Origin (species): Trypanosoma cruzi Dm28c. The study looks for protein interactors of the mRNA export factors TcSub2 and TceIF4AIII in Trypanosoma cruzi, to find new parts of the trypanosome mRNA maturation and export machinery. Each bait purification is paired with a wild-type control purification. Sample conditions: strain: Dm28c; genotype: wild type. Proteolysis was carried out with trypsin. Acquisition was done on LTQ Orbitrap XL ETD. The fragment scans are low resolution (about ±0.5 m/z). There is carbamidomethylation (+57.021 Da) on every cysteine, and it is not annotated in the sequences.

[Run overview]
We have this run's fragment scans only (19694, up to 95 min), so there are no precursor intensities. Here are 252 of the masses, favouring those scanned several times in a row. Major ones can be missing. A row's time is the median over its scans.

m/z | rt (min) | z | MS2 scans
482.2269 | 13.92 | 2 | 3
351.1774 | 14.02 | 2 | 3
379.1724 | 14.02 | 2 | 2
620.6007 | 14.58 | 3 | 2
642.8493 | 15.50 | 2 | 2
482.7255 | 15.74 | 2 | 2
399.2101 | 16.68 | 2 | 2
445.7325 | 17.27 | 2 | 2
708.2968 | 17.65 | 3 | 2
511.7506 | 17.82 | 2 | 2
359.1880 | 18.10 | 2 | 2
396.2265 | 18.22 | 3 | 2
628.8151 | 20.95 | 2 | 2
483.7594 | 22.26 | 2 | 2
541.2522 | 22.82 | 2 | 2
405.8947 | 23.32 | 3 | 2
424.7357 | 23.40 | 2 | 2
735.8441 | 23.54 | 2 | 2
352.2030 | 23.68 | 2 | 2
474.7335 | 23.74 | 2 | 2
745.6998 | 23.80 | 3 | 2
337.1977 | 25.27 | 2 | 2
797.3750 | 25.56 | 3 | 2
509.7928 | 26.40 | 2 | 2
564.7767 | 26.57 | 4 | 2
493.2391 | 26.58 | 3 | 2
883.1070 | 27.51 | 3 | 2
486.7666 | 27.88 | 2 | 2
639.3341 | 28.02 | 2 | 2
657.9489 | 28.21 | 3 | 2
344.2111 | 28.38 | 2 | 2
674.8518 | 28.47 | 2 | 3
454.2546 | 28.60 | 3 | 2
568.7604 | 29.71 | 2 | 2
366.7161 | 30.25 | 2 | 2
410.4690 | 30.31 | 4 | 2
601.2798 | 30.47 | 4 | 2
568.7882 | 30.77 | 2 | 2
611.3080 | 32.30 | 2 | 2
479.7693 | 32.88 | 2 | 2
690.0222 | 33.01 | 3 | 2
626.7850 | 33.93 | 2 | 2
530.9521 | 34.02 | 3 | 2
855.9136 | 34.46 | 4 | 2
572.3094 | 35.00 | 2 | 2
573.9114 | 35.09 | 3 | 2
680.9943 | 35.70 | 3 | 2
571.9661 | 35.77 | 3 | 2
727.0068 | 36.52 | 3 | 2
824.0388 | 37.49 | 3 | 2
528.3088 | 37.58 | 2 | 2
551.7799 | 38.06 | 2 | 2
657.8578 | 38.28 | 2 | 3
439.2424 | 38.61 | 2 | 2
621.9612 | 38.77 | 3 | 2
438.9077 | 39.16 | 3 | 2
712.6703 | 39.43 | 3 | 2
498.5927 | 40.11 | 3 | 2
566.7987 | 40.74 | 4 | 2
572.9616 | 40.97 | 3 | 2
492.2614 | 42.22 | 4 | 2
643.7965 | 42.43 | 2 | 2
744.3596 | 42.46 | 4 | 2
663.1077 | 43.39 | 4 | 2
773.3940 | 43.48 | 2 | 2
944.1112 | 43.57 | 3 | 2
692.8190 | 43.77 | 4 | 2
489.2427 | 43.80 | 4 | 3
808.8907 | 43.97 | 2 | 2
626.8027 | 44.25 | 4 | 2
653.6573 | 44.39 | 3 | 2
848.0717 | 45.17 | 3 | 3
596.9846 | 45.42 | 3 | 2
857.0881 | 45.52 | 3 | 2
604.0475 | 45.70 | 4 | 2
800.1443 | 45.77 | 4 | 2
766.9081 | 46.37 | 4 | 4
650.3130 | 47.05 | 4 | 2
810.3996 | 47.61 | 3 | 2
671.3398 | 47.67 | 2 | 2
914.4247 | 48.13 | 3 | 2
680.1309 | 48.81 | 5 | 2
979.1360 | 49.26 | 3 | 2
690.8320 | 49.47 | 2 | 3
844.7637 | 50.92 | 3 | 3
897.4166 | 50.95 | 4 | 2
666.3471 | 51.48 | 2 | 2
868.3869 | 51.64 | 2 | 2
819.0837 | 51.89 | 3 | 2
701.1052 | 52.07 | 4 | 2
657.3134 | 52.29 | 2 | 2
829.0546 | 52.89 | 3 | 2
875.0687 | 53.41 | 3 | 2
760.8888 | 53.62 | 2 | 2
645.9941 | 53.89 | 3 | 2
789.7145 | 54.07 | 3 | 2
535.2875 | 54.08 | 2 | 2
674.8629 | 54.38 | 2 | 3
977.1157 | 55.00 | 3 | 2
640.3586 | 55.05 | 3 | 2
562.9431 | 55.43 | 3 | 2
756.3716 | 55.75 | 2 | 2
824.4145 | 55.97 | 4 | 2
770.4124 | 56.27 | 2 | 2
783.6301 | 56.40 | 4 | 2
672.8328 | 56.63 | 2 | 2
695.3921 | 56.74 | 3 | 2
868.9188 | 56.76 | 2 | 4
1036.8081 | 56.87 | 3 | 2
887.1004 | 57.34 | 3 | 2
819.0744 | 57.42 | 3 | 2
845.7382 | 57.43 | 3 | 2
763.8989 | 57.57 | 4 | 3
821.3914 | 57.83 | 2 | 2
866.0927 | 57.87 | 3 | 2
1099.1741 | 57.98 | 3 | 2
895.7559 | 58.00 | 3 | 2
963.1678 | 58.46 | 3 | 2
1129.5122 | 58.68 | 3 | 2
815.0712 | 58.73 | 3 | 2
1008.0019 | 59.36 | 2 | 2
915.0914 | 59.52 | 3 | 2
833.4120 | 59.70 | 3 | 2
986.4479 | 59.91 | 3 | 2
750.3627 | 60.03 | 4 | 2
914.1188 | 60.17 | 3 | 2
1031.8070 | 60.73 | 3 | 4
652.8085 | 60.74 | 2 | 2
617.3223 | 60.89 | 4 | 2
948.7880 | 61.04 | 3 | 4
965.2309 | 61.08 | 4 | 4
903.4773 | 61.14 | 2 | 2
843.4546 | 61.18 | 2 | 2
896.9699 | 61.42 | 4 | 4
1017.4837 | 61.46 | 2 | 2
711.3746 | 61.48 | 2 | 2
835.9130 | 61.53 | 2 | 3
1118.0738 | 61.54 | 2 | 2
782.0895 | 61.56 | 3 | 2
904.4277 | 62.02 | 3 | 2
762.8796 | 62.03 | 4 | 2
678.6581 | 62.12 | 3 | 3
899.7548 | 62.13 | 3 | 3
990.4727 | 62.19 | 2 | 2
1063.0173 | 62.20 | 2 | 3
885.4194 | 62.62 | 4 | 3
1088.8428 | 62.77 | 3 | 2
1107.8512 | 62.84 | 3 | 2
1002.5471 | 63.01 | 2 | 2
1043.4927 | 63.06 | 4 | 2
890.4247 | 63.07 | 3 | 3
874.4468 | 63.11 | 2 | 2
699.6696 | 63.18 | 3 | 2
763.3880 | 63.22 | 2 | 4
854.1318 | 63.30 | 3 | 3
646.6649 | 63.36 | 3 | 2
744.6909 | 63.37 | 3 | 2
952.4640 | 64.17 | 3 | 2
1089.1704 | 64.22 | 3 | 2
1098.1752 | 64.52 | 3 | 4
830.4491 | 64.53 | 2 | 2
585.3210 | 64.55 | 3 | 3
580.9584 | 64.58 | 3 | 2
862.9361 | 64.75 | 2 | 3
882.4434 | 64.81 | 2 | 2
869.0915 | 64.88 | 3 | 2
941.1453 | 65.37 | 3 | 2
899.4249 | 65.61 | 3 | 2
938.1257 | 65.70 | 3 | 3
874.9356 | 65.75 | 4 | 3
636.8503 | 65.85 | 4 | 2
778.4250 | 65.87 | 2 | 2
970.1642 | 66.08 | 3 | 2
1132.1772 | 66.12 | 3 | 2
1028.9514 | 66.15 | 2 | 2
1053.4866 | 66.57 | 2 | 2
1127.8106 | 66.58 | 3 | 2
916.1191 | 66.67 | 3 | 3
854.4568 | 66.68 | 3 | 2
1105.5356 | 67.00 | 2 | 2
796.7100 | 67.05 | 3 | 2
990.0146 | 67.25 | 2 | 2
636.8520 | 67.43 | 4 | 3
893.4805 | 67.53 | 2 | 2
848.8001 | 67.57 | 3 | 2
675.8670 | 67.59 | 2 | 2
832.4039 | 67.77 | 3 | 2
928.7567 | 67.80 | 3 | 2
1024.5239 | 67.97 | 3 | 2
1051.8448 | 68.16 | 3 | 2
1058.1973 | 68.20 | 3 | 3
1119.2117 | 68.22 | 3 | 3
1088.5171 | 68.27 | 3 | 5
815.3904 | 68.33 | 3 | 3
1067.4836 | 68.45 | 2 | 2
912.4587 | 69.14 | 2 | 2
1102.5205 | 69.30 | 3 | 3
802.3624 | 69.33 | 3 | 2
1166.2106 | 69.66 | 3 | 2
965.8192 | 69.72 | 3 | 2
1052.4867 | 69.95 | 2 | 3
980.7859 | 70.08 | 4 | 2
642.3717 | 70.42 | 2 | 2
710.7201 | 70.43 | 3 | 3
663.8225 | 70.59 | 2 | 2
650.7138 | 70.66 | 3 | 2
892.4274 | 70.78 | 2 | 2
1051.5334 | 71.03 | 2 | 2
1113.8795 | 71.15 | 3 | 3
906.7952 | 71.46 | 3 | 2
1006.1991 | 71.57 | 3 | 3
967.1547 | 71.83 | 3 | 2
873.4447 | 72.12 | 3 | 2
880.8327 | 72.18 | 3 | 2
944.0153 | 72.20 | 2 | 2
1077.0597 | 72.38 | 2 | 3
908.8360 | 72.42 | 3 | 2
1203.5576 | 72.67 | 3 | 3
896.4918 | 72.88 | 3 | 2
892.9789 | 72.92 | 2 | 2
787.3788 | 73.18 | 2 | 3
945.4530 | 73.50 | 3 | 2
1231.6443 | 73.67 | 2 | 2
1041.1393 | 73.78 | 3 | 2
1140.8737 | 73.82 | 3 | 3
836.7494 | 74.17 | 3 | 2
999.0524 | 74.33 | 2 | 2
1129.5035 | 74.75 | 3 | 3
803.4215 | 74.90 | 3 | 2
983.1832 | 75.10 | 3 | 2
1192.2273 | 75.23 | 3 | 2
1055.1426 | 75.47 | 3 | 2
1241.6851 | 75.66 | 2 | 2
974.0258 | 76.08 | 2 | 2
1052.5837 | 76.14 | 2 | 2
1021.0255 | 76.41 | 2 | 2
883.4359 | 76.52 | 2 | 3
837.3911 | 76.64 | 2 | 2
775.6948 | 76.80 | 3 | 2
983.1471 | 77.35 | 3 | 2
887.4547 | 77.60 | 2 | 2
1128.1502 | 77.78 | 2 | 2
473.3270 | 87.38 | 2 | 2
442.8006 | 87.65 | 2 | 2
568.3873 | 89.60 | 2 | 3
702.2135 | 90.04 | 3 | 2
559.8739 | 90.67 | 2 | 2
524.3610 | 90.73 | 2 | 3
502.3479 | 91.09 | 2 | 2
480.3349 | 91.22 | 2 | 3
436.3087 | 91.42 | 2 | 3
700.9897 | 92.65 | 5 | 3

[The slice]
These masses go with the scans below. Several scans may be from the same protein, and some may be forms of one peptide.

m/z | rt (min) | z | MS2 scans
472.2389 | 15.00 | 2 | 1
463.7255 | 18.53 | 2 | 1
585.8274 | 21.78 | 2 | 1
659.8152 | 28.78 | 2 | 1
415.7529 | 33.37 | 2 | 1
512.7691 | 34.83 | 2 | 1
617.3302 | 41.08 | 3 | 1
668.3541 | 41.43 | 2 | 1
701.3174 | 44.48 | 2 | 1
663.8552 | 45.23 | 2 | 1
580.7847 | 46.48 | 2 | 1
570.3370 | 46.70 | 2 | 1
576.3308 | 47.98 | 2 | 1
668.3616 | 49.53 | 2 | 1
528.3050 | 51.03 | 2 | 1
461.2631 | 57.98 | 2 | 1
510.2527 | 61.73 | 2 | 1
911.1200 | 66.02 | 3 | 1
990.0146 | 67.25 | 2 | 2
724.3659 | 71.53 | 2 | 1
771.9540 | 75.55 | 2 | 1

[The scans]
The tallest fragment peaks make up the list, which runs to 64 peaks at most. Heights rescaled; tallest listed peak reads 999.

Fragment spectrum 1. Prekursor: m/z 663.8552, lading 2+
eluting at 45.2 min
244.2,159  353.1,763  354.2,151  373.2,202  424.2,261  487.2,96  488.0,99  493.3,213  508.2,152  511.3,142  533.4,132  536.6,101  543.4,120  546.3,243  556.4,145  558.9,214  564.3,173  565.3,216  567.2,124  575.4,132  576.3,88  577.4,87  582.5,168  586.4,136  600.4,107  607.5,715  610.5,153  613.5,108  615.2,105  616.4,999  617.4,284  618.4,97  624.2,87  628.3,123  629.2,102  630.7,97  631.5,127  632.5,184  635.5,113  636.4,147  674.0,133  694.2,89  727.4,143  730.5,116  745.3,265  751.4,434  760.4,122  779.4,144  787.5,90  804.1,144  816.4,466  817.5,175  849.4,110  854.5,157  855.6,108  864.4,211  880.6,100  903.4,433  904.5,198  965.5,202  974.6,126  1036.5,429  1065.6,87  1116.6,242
Fragment assignments: y2 +PK 244.2, y5 +PFK 616.4, y6 +E 745.3, y6++ 373.2, y7 +A 816.4, y8 +S 903.4, y9 +A 974.6, b3 +(pyro)-QLQ 353.1, b4 +A 424.2, b5 +S 511.3, y6-H2O 727.4, b5-H2O 493.3, b6-H2O 564.3, b7-NH3 694.2, y5 iso1 617.4, y7 iso1 817.5, y8 iso1 904.5
Candidate: (pyro)-QLQASAEPFKPK (confidence 99%)
From: CCR4-NOT transcription complex subunit 1 (C4B63_79g36, A0A2V2UZC9)

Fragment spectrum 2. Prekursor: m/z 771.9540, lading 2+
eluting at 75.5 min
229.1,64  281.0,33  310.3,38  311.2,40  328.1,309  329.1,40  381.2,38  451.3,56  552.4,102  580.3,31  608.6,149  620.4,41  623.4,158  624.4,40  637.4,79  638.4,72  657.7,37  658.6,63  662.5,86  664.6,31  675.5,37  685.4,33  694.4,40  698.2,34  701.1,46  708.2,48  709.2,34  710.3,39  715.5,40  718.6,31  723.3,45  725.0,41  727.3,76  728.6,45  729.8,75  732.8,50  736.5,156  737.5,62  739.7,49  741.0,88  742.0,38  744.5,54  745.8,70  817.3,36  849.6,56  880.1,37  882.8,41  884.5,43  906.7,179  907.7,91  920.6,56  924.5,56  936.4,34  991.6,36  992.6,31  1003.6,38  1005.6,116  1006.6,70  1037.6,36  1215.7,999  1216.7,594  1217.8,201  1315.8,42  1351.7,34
Fragment assignments: y3 +YLR 451.3, y4 +T 552.4, y5 +A 623.4, y6 +L 736.5, y7 +L 849.6, y8 +G 906.7, y9 +V 1005.6, y11 +PI 1215.7, y11++ 608.6, b2 +NN 229.1, b3 +V 328.1, b6 +PIV 637.4, b7 +G 694.4, b9 +LL 920.6, b10 +A 991.6, b3-H2O 310.3, b3-NH3 311.2, b6-NH3 620.4, y5 iso1 624.4, y6 iso1 737.5, y8 iso1 907.7, y9 iso1 1006.6, y11 iso1 1216.7
Candidate: NNVPIVGLLATYLR (confidence 99%)
From: CCR4-NOT transcription complex subunit 1 (C4B63_79g36, A0A2V2UZC9)

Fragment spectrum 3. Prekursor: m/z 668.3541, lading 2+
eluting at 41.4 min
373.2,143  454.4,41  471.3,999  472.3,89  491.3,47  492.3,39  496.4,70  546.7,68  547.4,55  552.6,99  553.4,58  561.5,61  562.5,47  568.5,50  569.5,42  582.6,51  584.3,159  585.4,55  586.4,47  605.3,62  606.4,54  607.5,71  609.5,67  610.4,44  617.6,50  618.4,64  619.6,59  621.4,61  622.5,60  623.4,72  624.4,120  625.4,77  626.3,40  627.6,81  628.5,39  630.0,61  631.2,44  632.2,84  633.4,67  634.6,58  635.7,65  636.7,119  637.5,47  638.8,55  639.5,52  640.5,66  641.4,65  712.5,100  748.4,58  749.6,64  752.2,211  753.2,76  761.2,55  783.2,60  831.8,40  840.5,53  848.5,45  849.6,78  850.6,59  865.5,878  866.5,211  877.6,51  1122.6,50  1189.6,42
Fragment assignments: y4 471.3, y5 +L 584.3, y6 +Q 712.5, y7 +Q 840.5, b4 496.4, b5 +Q 624.4, b6 +Q 752.2, b7 +L 865.5, b10 +PIN 1189.6, y4-NH3 454.4, b7-NH3 848.5, y4 iso1 472.3, y5 iso1 585.4, b6 iso1 753.2, b7 iso1 866.5
Candidate: (pyro)-QQQQQQLPINK (confidence 99%)
From: CCR4-NOT transcription complex subunit 1 (C4B63_79g36, A0A2V2UZC9)

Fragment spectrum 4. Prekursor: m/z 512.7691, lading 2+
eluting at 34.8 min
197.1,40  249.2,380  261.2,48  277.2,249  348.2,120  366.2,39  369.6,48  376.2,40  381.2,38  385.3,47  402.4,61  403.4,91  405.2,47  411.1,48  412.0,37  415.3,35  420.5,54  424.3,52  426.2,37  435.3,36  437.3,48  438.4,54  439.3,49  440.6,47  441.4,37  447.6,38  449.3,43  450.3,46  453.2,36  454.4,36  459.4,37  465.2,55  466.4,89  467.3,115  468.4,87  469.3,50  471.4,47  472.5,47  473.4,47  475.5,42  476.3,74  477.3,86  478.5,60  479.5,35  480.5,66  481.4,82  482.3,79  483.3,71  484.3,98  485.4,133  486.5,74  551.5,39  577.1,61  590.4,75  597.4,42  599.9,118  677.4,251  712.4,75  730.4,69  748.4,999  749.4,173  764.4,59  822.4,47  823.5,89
Fragment assignments: y2 +NK 261.2, y3 +D 376.2, y5 +TL 590.4, y6 +S 677.4, y7 +A 748.4, b2 +YL 277.2, b3 +A 348.2, b4 +S 435.3, b7 +TLD 764.4, y7-H2O 730.4, a2 249.2, y7 iso1 749.4
Candidate: YLASTLDNK (confidence 98%)
From: CCR4-NOT transcription complex subunit 1 (C4B63_79g36, A0A2V2UZC9)

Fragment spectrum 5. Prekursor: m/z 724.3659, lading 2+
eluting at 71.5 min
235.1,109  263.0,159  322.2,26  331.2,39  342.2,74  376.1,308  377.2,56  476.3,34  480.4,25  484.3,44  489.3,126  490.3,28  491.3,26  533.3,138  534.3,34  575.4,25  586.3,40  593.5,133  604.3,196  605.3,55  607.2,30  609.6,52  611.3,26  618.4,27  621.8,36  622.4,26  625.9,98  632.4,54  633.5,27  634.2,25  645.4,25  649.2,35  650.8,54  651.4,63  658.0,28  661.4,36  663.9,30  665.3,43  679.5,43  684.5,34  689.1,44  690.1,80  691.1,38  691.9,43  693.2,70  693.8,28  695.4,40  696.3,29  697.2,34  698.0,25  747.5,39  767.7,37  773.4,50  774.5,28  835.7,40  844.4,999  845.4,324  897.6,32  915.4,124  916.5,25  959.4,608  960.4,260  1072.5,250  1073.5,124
Fragment assignments: y4 476.3, y5 +G 533.3, y6 +V 632.4, y8 +PD 844.4, y9 +D 959.4, y10 +L 1072.5, y11++ +L 593.5, b2 +DF 263.0, b3 +L 376.1, b4 +L 489.3, b5 +D 604.3, b8 +PDV 915.4, b5-H2O 586.3, a2 235.1, b3 iso1 377.2, b4 iso1 490.3, y5 iso1 534.3, b5 iso1 605.3, y6 iso1 633.5, y8 iso1 845.4, b8 iso1 916.5, y9 iso1 960.4, y10 iso1 1073.5
Candidate: DFLLDPDVGGMLR (confidence 99%)
From: CCR4-NOT transcription complex subunit 1 (C4B63_79g36, A0A2V2UZC9)

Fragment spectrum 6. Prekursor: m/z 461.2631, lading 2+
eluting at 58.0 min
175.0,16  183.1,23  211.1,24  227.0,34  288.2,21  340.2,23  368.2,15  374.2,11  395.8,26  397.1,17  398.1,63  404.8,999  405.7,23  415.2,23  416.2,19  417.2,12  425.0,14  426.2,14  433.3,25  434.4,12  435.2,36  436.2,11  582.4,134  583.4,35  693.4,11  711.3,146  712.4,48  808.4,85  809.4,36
Fragment assignments: y2 +LR 288.2, y3 +F 435.2, y4 +F 582.4, y5 +E 711.3, y6 +P 808.4, y6++ 404.8, b2 +LP 211.1, b3 +E 340.2, y6-H2O++ 395.8, a2 183.1, y3 iso1 436.2, y4 iso1 583.4, y5 iso1 712.4, y6 iso1 809.4
Candidate: LPEFFLR (confidence 99%)
From: CCR4-NOT transcription complex subunit 1 (C4B63_79g36, A0A2V2UZC9)

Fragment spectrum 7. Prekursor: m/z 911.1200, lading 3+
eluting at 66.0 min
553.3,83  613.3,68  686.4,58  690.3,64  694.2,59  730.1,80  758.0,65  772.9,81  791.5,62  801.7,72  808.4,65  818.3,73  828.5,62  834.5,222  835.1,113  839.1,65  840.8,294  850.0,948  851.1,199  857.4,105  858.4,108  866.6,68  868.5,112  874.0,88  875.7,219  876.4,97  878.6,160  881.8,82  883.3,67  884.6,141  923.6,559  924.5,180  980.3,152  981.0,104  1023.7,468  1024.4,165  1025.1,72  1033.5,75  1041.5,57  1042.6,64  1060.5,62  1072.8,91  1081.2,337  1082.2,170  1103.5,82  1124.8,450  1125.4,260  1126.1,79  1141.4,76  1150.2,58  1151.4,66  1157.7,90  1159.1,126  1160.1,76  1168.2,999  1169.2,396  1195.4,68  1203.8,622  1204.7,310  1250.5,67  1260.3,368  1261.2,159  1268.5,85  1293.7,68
Fragment assignments: y4 613.3, y9 1157.7, y12++ +DIE 758.0, y13++ +S 801.7, y14++ +P 850.0, y15++ +F 923.6, y16++ +L 980.3, y17++ +S 1023.7, y18++ +D 1081.2, y20++ +SS 1168.2, y21++ +A 1203.8, y22++ +L 1260.3, b7 686.4, b10 +SLF 1033.5, y20-H2O++ 1159.1, b6-H2O 553.3, b9-H2O 868.5, y22+++ or y14-H2O++ 840.8, y19++ or b21-H2O++ 1124.8
Candidate: VLLASSDSLFPSDIENEATEFYKR (confidence 99%)
From: CCR4-NOT transcription complex subunit 1 (C4B63_79g36, A0A2V2UZC9)

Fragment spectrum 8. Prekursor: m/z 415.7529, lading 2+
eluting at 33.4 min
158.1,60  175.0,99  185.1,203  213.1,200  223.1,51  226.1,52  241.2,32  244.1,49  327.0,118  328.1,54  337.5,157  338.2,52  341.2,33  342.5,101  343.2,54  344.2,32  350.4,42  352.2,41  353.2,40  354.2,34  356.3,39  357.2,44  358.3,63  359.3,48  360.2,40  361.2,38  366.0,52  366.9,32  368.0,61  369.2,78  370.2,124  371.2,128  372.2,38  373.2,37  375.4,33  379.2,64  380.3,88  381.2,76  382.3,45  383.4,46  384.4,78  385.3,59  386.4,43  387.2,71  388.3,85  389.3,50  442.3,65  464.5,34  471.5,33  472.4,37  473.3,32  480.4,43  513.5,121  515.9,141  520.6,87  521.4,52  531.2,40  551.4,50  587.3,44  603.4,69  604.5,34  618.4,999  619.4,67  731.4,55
Fragment assignments: y5 531.2, y6 +S 618.4, b2 +LV 213.1, b4 +SA 371.2, a2 185.1, y6 iso1 619.4
Candidate: LVSAALEK (confidence 75%)
From: CCR4-NOT transcription complex subunit 1 (C4B63_79g36, A0A2V2UZC9), if the peptide is right

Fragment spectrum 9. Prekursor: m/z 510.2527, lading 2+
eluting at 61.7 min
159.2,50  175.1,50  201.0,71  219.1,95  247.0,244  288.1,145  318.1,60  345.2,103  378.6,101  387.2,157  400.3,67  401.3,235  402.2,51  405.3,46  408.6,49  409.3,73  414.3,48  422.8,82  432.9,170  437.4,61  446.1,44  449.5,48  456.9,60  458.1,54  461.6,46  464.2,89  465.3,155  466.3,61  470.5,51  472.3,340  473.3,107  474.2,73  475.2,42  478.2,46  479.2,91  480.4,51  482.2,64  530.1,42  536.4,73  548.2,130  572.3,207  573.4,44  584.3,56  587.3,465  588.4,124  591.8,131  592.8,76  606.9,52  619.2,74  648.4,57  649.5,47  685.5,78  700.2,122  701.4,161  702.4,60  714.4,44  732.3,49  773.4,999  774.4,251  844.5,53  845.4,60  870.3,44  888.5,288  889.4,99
Fragment assignments: y1 +R 175.1, y2 +L 288.1, y3 +I 401.3, y4 +A 472.3, y5 +D 587.3, y6 +W 773.4, y6++ 387.2, y7 +D 888.5, b2 +MD 247.0, b4 +WD 548.2, b5 +A 619.2, b6 +I 732.3, b7 +L 845.4, b4-H2O 530.1, a2 219.1, Imm-W 159.2, y3 iso1 402.2, y4 iso1 473.3, y5 iso1 588.4, y6 iso1 774.4, y7 iso1 889.4
Candidate: MDWDAILR (confidence 99%)
From: CCR4-NOT transcription complex subunit 1 (C4B63_79g36, A0A2V2UZC9)

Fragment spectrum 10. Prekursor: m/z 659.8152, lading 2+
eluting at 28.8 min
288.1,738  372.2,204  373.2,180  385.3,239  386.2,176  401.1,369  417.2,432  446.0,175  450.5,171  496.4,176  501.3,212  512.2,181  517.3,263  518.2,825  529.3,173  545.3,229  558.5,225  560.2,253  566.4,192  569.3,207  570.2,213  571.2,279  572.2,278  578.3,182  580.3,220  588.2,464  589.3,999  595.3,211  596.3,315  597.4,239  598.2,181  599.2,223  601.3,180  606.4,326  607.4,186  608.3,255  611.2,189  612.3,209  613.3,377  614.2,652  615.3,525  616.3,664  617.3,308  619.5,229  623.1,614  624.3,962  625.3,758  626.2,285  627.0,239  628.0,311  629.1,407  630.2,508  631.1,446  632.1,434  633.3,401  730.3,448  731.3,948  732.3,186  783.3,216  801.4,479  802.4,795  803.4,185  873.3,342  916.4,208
Fragment assignments: y4 518.2, y5 +A 589.3, y7 +AA 731.3, y8 +A 802.4, y9 +A 873.3, b6 517.3, b7 +A 588.2, b9 +AA 730.3, b10 +A 801.4, b11 +D 916.4, y3-H2O 385.3, y4-NH3 501.3, b7-H2O 570.2, b10-H2O 783.3, a7 560.2, y7 iso1 732.3, y8 iso1 803.4
Candidate: DSTAAAAAAADQQK (confidence 99%)
From: CCR4-NOT transcription complex subunit 1 (C4B63_79g36, A0A2V2UZC9)

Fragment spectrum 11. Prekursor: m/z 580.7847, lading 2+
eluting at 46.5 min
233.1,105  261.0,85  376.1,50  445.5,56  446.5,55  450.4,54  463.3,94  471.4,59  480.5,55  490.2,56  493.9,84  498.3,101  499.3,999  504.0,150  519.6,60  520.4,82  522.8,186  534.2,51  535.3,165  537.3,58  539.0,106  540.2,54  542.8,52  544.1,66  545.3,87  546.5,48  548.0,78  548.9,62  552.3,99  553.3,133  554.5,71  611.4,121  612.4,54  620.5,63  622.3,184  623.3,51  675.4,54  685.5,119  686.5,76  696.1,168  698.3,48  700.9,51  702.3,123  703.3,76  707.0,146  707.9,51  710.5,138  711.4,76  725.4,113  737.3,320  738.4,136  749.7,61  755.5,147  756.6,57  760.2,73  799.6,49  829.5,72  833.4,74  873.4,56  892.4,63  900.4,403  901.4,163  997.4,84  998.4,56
Fragment assignments: y6 622.3, y7 +D 737.3, y8 +Y 900.4, y9 +P 997.4, y9++ 499.3, b2 +YP 261.0, a2 233.1, y6 iso1 623.3, y7 iso1 738.4, y8 iso1 901.4, y9 iso1 998.4
Candidate: YPYDGTVFAK (confidence 90%)
From: CCR4-NOT transcription complex subunit 1 (C4B63_79g36, A0A2V2UZC9)

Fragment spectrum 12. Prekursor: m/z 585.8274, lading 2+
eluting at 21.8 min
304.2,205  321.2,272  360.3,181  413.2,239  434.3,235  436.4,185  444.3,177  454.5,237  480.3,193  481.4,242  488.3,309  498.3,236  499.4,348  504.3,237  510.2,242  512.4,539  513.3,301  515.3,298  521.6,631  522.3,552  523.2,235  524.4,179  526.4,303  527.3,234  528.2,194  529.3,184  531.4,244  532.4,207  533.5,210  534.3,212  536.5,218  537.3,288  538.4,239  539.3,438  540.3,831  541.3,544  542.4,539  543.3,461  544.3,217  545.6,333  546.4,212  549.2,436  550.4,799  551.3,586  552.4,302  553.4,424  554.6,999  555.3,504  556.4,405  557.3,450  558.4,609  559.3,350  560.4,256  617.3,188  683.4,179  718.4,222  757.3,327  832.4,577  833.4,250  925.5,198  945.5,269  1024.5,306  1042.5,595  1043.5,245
Fragment assignments: y4 488.3, y5 +E 617.3, y6 +T 718.4, y7 +N 832.4, y8 +L 945.5, y9 +P 1042.5, b6 683.4, b8 +NQ 925.5, b9 +V 1024.5, b3-H2O 321.2, b4-NH3 436.4, b5-NH3 537.3, y7 iso1 833.4, y9 iso1 1043.5
Candidate: KPLNTENQVK (confidence 99%)
From: CCR4-NOT transcription complex subunit 1 (C4B63_79g36, A0A2V2UZC9)

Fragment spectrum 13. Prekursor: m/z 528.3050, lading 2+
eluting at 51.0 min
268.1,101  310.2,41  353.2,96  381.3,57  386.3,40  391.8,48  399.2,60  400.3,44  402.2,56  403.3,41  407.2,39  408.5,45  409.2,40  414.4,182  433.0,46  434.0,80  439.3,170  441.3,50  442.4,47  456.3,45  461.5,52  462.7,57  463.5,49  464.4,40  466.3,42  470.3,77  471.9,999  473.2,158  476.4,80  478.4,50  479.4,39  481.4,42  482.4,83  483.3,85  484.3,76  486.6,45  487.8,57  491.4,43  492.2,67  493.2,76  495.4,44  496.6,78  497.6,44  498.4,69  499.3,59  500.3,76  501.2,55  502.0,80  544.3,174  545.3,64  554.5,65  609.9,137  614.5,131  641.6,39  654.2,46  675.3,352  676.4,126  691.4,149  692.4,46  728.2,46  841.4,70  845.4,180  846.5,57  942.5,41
Fragment assignments: y3 +INR 402.2, y4 +A 473.2, y5 +A 544.3, y6 +M 675.3, y8 +GI 845.4, y9 +P 942.5, y9++ 471.9, b3 +IPG 268.1, b4 +I 381.3, b7 +MAA 654.2, y4-NH3 456.3, a4 353.2, y5 iso1 545.3, y6 iso1 676.4, y8 iso1 846.5
Candidate: IPGIMAAINR (confidence 99%)
From: CCR4-NOT transcription complex subunit 1 (C4B63_79g36, A0A2V2UZC9)

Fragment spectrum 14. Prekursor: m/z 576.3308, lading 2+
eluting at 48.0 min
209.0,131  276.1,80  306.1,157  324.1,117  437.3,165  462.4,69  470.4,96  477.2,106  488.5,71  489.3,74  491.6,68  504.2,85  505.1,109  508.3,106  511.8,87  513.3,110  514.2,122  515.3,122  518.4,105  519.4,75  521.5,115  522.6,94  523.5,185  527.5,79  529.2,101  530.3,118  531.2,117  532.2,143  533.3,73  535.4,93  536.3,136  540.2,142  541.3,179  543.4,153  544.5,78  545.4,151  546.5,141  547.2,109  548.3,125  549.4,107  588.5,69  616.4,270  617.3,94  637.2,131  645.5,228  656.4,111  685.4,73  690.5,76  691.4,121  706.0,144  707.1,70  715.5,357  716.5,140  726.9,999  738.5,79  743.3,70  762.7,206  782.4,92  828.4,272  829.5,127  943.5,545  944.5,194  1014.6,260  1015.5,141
Fragment assignments: y5 616.4, y6 +V 715.5, y7 +L 828.4, y8 +D 943.5, y9 +A 1014.6, b2 +HA 209.0, b3 +D 324.1, b4 +L 437.3, b5 +V 536.3, b6 +T 637.2, b9++ +NLL 489.3, b3-H2O 306.1, y5 iso1 617.3, y6 iso1 716.5, y7 iso1 829.5, y8 iso1 944.5, y9 iso1 1015.5
Candidate: HADLVTNLLR (confidence 99%)
From: CCR4-NOT transcription complex subunit 1 (C4B63_79g36, A0A2V2UZC9)

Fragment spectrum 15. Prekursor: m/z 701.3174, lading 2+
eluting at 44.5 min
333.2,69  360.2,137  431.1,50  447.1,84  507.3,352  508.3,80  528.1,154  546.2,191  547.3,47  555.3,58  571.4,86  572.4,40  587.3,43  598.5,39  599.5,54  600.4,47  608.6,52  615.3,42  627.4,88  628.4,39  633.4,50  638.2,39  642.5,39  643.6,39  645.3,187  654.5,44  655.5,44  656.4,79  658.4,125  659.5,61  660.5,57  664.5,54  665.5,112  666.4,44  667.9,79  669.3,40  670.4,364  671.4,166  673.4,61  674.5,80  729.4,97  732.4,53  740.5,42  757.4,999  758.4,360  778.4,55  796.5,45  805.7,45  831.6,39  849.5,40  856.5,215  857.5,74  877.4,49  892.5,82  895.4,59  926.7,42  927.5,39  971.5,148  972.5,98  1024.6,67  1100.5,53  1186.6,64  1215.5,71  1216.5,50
Fragment assignments: y3 +ANR 360.2, y4 +F 507.3, y5 +Y 670.4, y6 +S 757.4, y7 +V 856.5, y8 +D 971.5, y9 +E 1100.5, y10 +D 1215.5, b5 546.2, b6 +V 645.3, b7 +S 732.4, b8 +Y 895.4, y6-NH3 740.5, b5-H2O 528.1, b6-H2O 627.4, b8-H2O 877.4, b9-H2O 1024.6, y4 iso1 508.3, b5 iso1 547.3, b6-H2O iso1 628.4, y5 iso1 671.4, y6 iso1 758.4, y7 iso1 857.5, y8 iso1 972.5, y10 iso1 1216.5
Candidate: VSDEDVSYFANR (confidence 99%)
From: CCR4-NOT transcription complex subunit 1 (C4B63_79g36, A0A2V2UZC9)

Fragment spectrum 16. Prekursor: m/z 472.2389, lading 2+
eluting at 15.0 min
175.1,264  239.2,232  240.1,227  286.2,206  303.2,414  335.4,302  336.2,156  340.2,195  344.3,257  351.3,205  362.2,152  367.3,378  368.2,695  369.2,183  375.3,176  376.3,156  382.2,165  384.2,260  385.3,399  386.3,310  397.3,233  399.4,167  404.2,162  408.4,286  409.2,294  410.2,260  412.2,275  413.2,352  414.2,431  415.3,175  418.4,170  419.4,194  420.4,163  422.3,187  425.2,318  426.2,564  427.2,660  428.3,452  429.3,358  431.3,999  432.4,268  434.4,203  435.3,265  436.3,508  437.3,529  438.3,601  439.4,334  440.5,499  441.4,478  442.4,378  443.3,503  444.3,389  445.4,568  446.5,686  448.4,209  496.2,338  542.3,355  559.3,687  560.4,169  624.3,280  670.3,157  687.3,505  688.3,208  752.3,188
Fragment assignments: y1 +R 175.1, y2 +Q 303.2, y3 +Q 431.3, y4 +Q 559.3, y5 +Q 687.3, y5++ 344.3, y6++ +Q 408.4, b3 +QQQ 385.3, y2-NH3 286.2, y3-H2O 413.2, b2-H2O 239.2, b3-NH3 368.2, b5-NH3 624.3, b6-NH3 752.3, b3-NH3 iso1 369.2, y3 iso1 432.4, y4 iso1 560.4, y5 iso1 688.3
Candidate: QQQQQQR (confidence 99%)
From: CCR4-NOT transcription complex subunit 1 (C4B63_79g36, A0A2V2UZC9)

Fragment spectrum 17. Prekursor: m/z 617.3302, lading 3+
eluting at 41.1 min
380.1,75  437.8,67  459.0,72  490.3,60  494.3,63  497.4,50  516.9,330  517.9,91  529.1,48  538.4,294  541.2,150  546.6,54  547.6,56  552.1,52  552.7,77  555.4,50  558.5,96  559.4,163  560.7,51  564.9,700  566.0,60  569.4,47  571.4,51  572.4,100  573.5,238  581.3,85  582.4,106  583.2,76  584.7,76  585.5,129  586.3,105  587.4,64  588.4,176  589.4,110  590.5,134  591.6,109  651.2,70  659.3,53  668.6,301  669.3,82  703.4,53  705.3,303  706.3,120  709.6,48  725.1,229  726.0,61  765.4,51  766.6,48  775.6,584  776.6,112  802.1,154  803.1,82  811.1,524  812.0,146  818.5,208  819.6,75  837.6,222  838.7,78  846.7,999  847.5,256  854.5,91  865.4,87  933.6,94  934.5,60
Fragment assignments: y7 705.3, y8 +I 818.5, y9 +D 933.6, y12++ +HQH 668.6, y13++ +L 725.1, y14++ +T 775.6, y15++ +A 811.1, y15+++ 541.2, y16++ +A 846.7, b10++ 516.9, b11++ +I 573.5, b15++ 765.4, y7 iso1 706.3, y8 iso1 819.6, y9 iso1 934.5
Candidate: SAAATLHQHDIGTLLSSK (confidence 99%)
From: CCR4-NOT transcription complex subunit 1 (C4B63_79g36, A0A2V2UZC9)

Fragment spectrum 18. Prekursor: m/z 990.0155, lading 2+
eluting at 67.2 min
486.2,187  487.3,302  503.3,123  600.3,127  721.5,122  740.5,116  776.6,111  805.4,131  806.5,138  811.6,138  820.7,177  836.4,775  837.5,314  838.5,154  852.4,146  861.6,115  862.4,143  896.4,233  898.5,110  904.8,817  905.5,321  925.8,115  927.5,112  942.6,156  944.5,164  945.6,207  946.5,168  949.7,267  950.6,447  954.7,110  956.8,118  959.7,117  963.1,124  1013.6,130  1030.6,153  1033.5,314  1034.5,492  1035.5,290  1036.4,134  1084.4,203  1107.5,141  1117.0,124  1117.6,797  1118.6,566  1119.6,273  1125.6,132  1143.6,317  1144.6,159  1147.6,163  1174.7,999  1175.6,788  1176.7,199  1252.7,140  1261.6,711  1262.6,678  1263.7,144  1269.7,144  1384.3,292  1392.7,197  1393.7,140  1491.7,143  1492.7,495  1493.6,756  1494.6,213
Fragment assignments: y5 503.3, y7 +FA 721.5, y8 +D 836.4, y9 +I 949.7, y11 +PA 1117.6, y12 +G 1174.7, y13 +S 1261.6, y14 +M 1392.7, y15++ +S 740.5, y19++ 954.7, b8 805.4, b9 +G 862.4, b11 +PA 1030.6, b12 +I 1143.6, b12-H2O 1125.6, y8 iso1 837.5, y11 iso1 1118.6, b12 iso1 1144.6, y12 iso1 1175.6, y13 iso1 1262.6, y14 iso1 1393.7
Candidate: AILDSSMSGPAIDFAGSVIK (confidence 99%)
From: CCR4-NOT transcription complex subunit 1 (C4B63_79g36, A0A2V2UZC9)

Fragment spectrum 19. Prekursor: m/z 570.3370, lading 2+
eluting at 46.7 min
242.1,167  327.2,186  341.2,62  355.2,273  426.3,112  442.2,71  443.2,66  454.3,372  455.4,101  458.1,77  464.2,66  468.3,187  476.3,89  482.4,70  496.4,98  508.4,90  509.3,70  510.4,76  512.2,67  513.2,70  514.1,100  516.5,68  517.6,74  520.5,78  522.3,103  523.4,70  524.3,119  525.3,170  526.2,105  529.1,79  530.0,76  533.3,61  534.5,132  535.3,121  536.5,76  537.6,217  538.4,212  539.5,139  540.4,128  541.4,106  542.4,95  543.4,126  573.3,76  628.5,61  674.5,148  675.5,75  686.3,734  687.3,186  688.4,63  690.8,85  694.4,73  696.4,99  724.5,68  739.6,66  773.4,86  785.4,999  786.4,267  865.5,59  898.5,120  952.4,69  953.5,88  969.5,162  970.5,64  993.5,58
Fragment assignments: y4 476.3, y5 +P 573.3, y6 +L 686.3, y7 +V 785.4, y8 +I 898.5, y9 +A 969.5, b3 +VAA 242.1, b4 +I 355.2, b5 +V 454.3, b10 993.5, y9-NH3 952.4, a4 327.2, a5 426.3, b5 iso1 455.4, y6 iso1 687.3, y7 iso1 786.4, y9 iso1 970.5
Candidate: VAAIVLPEAEK (confidence 99%)
From: CCR4-NOT transcription complex subunit 1 (C4B63_79g36, A0A2V2UZC9)

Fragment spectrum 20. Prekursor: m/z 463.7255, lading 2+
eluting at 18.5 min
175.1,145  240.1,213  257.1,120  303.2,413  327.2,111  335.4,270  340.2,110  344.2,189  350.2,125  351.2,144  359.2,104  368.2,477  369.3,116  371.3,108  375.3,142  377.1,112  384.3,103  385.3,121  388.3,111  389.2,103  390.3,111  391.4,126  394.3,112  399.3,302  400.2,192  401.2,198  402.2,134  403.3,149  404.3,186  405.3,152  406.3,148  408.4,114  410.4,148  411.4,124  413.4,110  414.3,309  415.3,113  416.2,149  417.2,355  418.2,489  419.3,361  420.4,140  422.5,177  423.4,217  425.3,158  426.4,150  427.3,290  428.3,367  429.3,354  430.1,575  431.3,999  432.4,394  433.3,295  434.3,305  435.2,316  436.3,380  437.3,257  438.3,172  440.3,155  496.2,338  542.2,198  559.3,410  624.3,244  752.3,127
Compared with scan 16, the neutral mass is about 17.03 Da lighter. The peaks in common include that scan's y1, y2, y3, y4, y5++ and y6++. Moved by the same mass: that scan's b3 to 368.2.
Fragment assignments: y1 +R 175.1, y2 +Q 303.2, y3 +Q 431.3, y4 +Q 559.3, y5++ +Q 344.2, y6++ +Q 408.4, b2 +(pyro)-QQ 240.1, b3 +Q 368.2, b4 +Q 496.2, b5 +Q 624.3, b6 +Q 752.3, b3-H2O 350.2, b3-NH3 351.2, a3 340.2, b3 iso1 369.3, y3 iso1 432.4
Candidate: (pyro)-QQQQQQR (confidence 99%)
From: CCR4-NOT transcription complex subunit 1 (C4B63_79g36, A0A2V2UZC9)

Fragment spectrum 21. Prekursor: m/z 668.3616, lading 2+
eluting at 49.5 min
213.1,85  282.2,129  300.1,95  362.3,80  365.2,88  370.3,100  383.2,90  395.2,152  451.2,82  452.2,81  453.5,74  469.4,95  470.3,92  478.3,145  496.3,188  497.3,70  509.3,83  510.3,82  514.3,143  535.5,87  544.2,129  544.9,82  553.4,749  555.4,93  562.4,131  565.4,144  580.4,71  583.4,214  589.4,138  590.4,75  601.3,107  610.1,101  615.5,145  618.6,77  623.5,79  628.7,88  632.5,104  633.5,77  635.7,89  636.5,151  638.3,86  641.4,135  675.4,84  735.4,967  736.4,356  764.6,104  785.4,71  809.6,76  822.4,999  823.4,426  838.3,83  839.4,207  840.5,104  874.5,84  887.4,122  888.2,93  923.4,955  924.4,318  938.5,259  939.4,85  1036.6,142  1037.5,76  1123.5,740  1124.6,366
Fragment assignments: y3 +TNK 362.3, y4 +F 509.3, y5 +E 638.3, y6 +P 735.4, y7 +S 822.4, y8 +T 923.4, y9 +L 1036.6, y10 +S 1123.5, y10++ 562.4, b2 +VL 213.1, b3 +S 300.1, b5 +LT 514.3, b6 +S 601.3, y10-H2O++ 553.4, b3-H2O 282.2, b4-H2O 395.2, b5-H2O 496.3, b6-H2O 583.4, b8-H2O 809.6, y6 iso1 736.4, y7 iso1 823.4, y8 iso1 924.4, y9 iso1 1037.5, y10 iso1 1124.6
Candidate: VLSLTSPEFTNK (confidence 99%)
From: CCR4-NOT transcription complex subunit 1 (C4B63_79g36, A0A2V2UZC9)

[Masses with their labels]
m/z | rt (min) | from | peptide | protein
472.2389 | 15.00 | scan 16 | QQQQQQR | CCR4-NOT transcription complex subunit 1 (A0A2V2UZC9)
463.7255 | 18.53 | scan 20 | (pyro)-QQQQQQR | CCR4-NOT transcription complex subunit 1 (A0A2V2UZC9)
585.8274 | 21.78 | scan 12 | KPLNTENQVK | CCR4-NOT transcription complex subunit 1 (A0A2V2UZC9)
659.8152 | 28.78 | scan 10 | DSTAAAAAAADQQK | CCR4-NOT transcription complex subunit 1 (A0A2V2UZC9)
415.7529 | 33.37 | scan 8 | LVSAALEK (uncertain) | CCR4-NOT transcription complex subunit 1 (A0A2V2UZC9), if the peptide is right
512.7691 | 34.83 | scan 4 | YLASTLDNK | CCR4-NOT transcription complex subunit 1 (A0A2V2UZC9)
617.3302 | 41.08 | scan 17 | SAAATLHQHDIGTLLSSK | CCR4-NOT transcription complex subunit 1 (A0A2V2UZC9)
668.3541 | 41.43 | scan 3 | (pyro)-QQQQQQLPINK | CCR4-NOT transcription complex subunit 1 (A0A2V2UZC9)
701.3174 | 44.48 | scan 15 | VSDEDVSYFANR | CCR4-NOT transcription complex subunit 1 (A0A2V2UZC9)
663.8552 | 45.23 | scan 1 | (pyro)-QLQASAEPFKPK | CCR4-NOT transcription complex subunit 1 (A0A2V2UZC9)
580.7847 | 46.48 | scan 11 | YPYDGTVFAK | CCR4-NOT transcription complex subunit 1 (A0A2V2UZC9)
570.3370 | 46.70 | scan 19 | VAAIVLPEAEK | CCR4-NOT transcription complex subunit 1 (A0A2V2UZC9)
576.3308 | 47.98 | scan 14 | HADLVTNLLR | CCR4-NOT transcription complex subunit 1 (A0A2V2UZC9)
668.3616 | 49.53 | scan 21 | VLSLTSPEFTNK | CCR4-NOT transcription complex subunit 1 (A0A2V2UZC9)
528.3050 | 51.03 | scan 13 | IPGIMAAINR | CCR4-NOT transcription complex subunit 1 (A0A2V2UZC9)
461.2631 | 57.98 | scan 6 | LPEFFLR | CCR4-NOT transcription complex subunit 1 (A0A2V2UZC9)
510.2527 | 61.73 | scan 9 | MDWDAILR | CCR4-NOT transcription complex subunit 1 (A0A2V2UZC9)
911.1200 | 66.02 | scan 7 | VLLASSDSLFPSDIENEATEFYKR | CCR4-NOT transcription complex subunit 1 (A0A2V2UZC9)
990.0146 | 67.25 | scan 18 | AILDSSMSGPAIDFAGSVIK | CCR4-NOT transcription complex subunit 1 (A0A2V2UZC9)
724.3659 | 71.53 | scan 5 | DFLLDPDVGGMLR | CCR4-NOT transcription complex subunit 1 (A0A2V2UZC9)
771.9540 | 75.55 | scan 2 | NNVPIVGLLATYLR | CCR4-NOT transcription complex subunit 1 (A0A2V2UZC9)

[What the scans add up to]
- Scans 1, 2, 3, 4, 5, 6, 7, 9, 10, 11, 12, 13, 14, 15, 16, 17, 18, 19, 20 and 21: 19 peptides of CCR4-NOT transcription complex subunit 1 (C4B63_79g36, A0A2V2UZC9). These scans cover residues 291-298, 476-486, 620-643, 771-780, 824-837, 840-857, 1157-1163, 1167-1178, 1209-1220, 1261-1273, 1413-1426, 1443-1454, 1558-1567, 1583-1602, 1841-1850, 1904-1914, 2081-2087, 2097-2106 and 2187-2195 of its 2361 residues. Scan 8 may belong here too.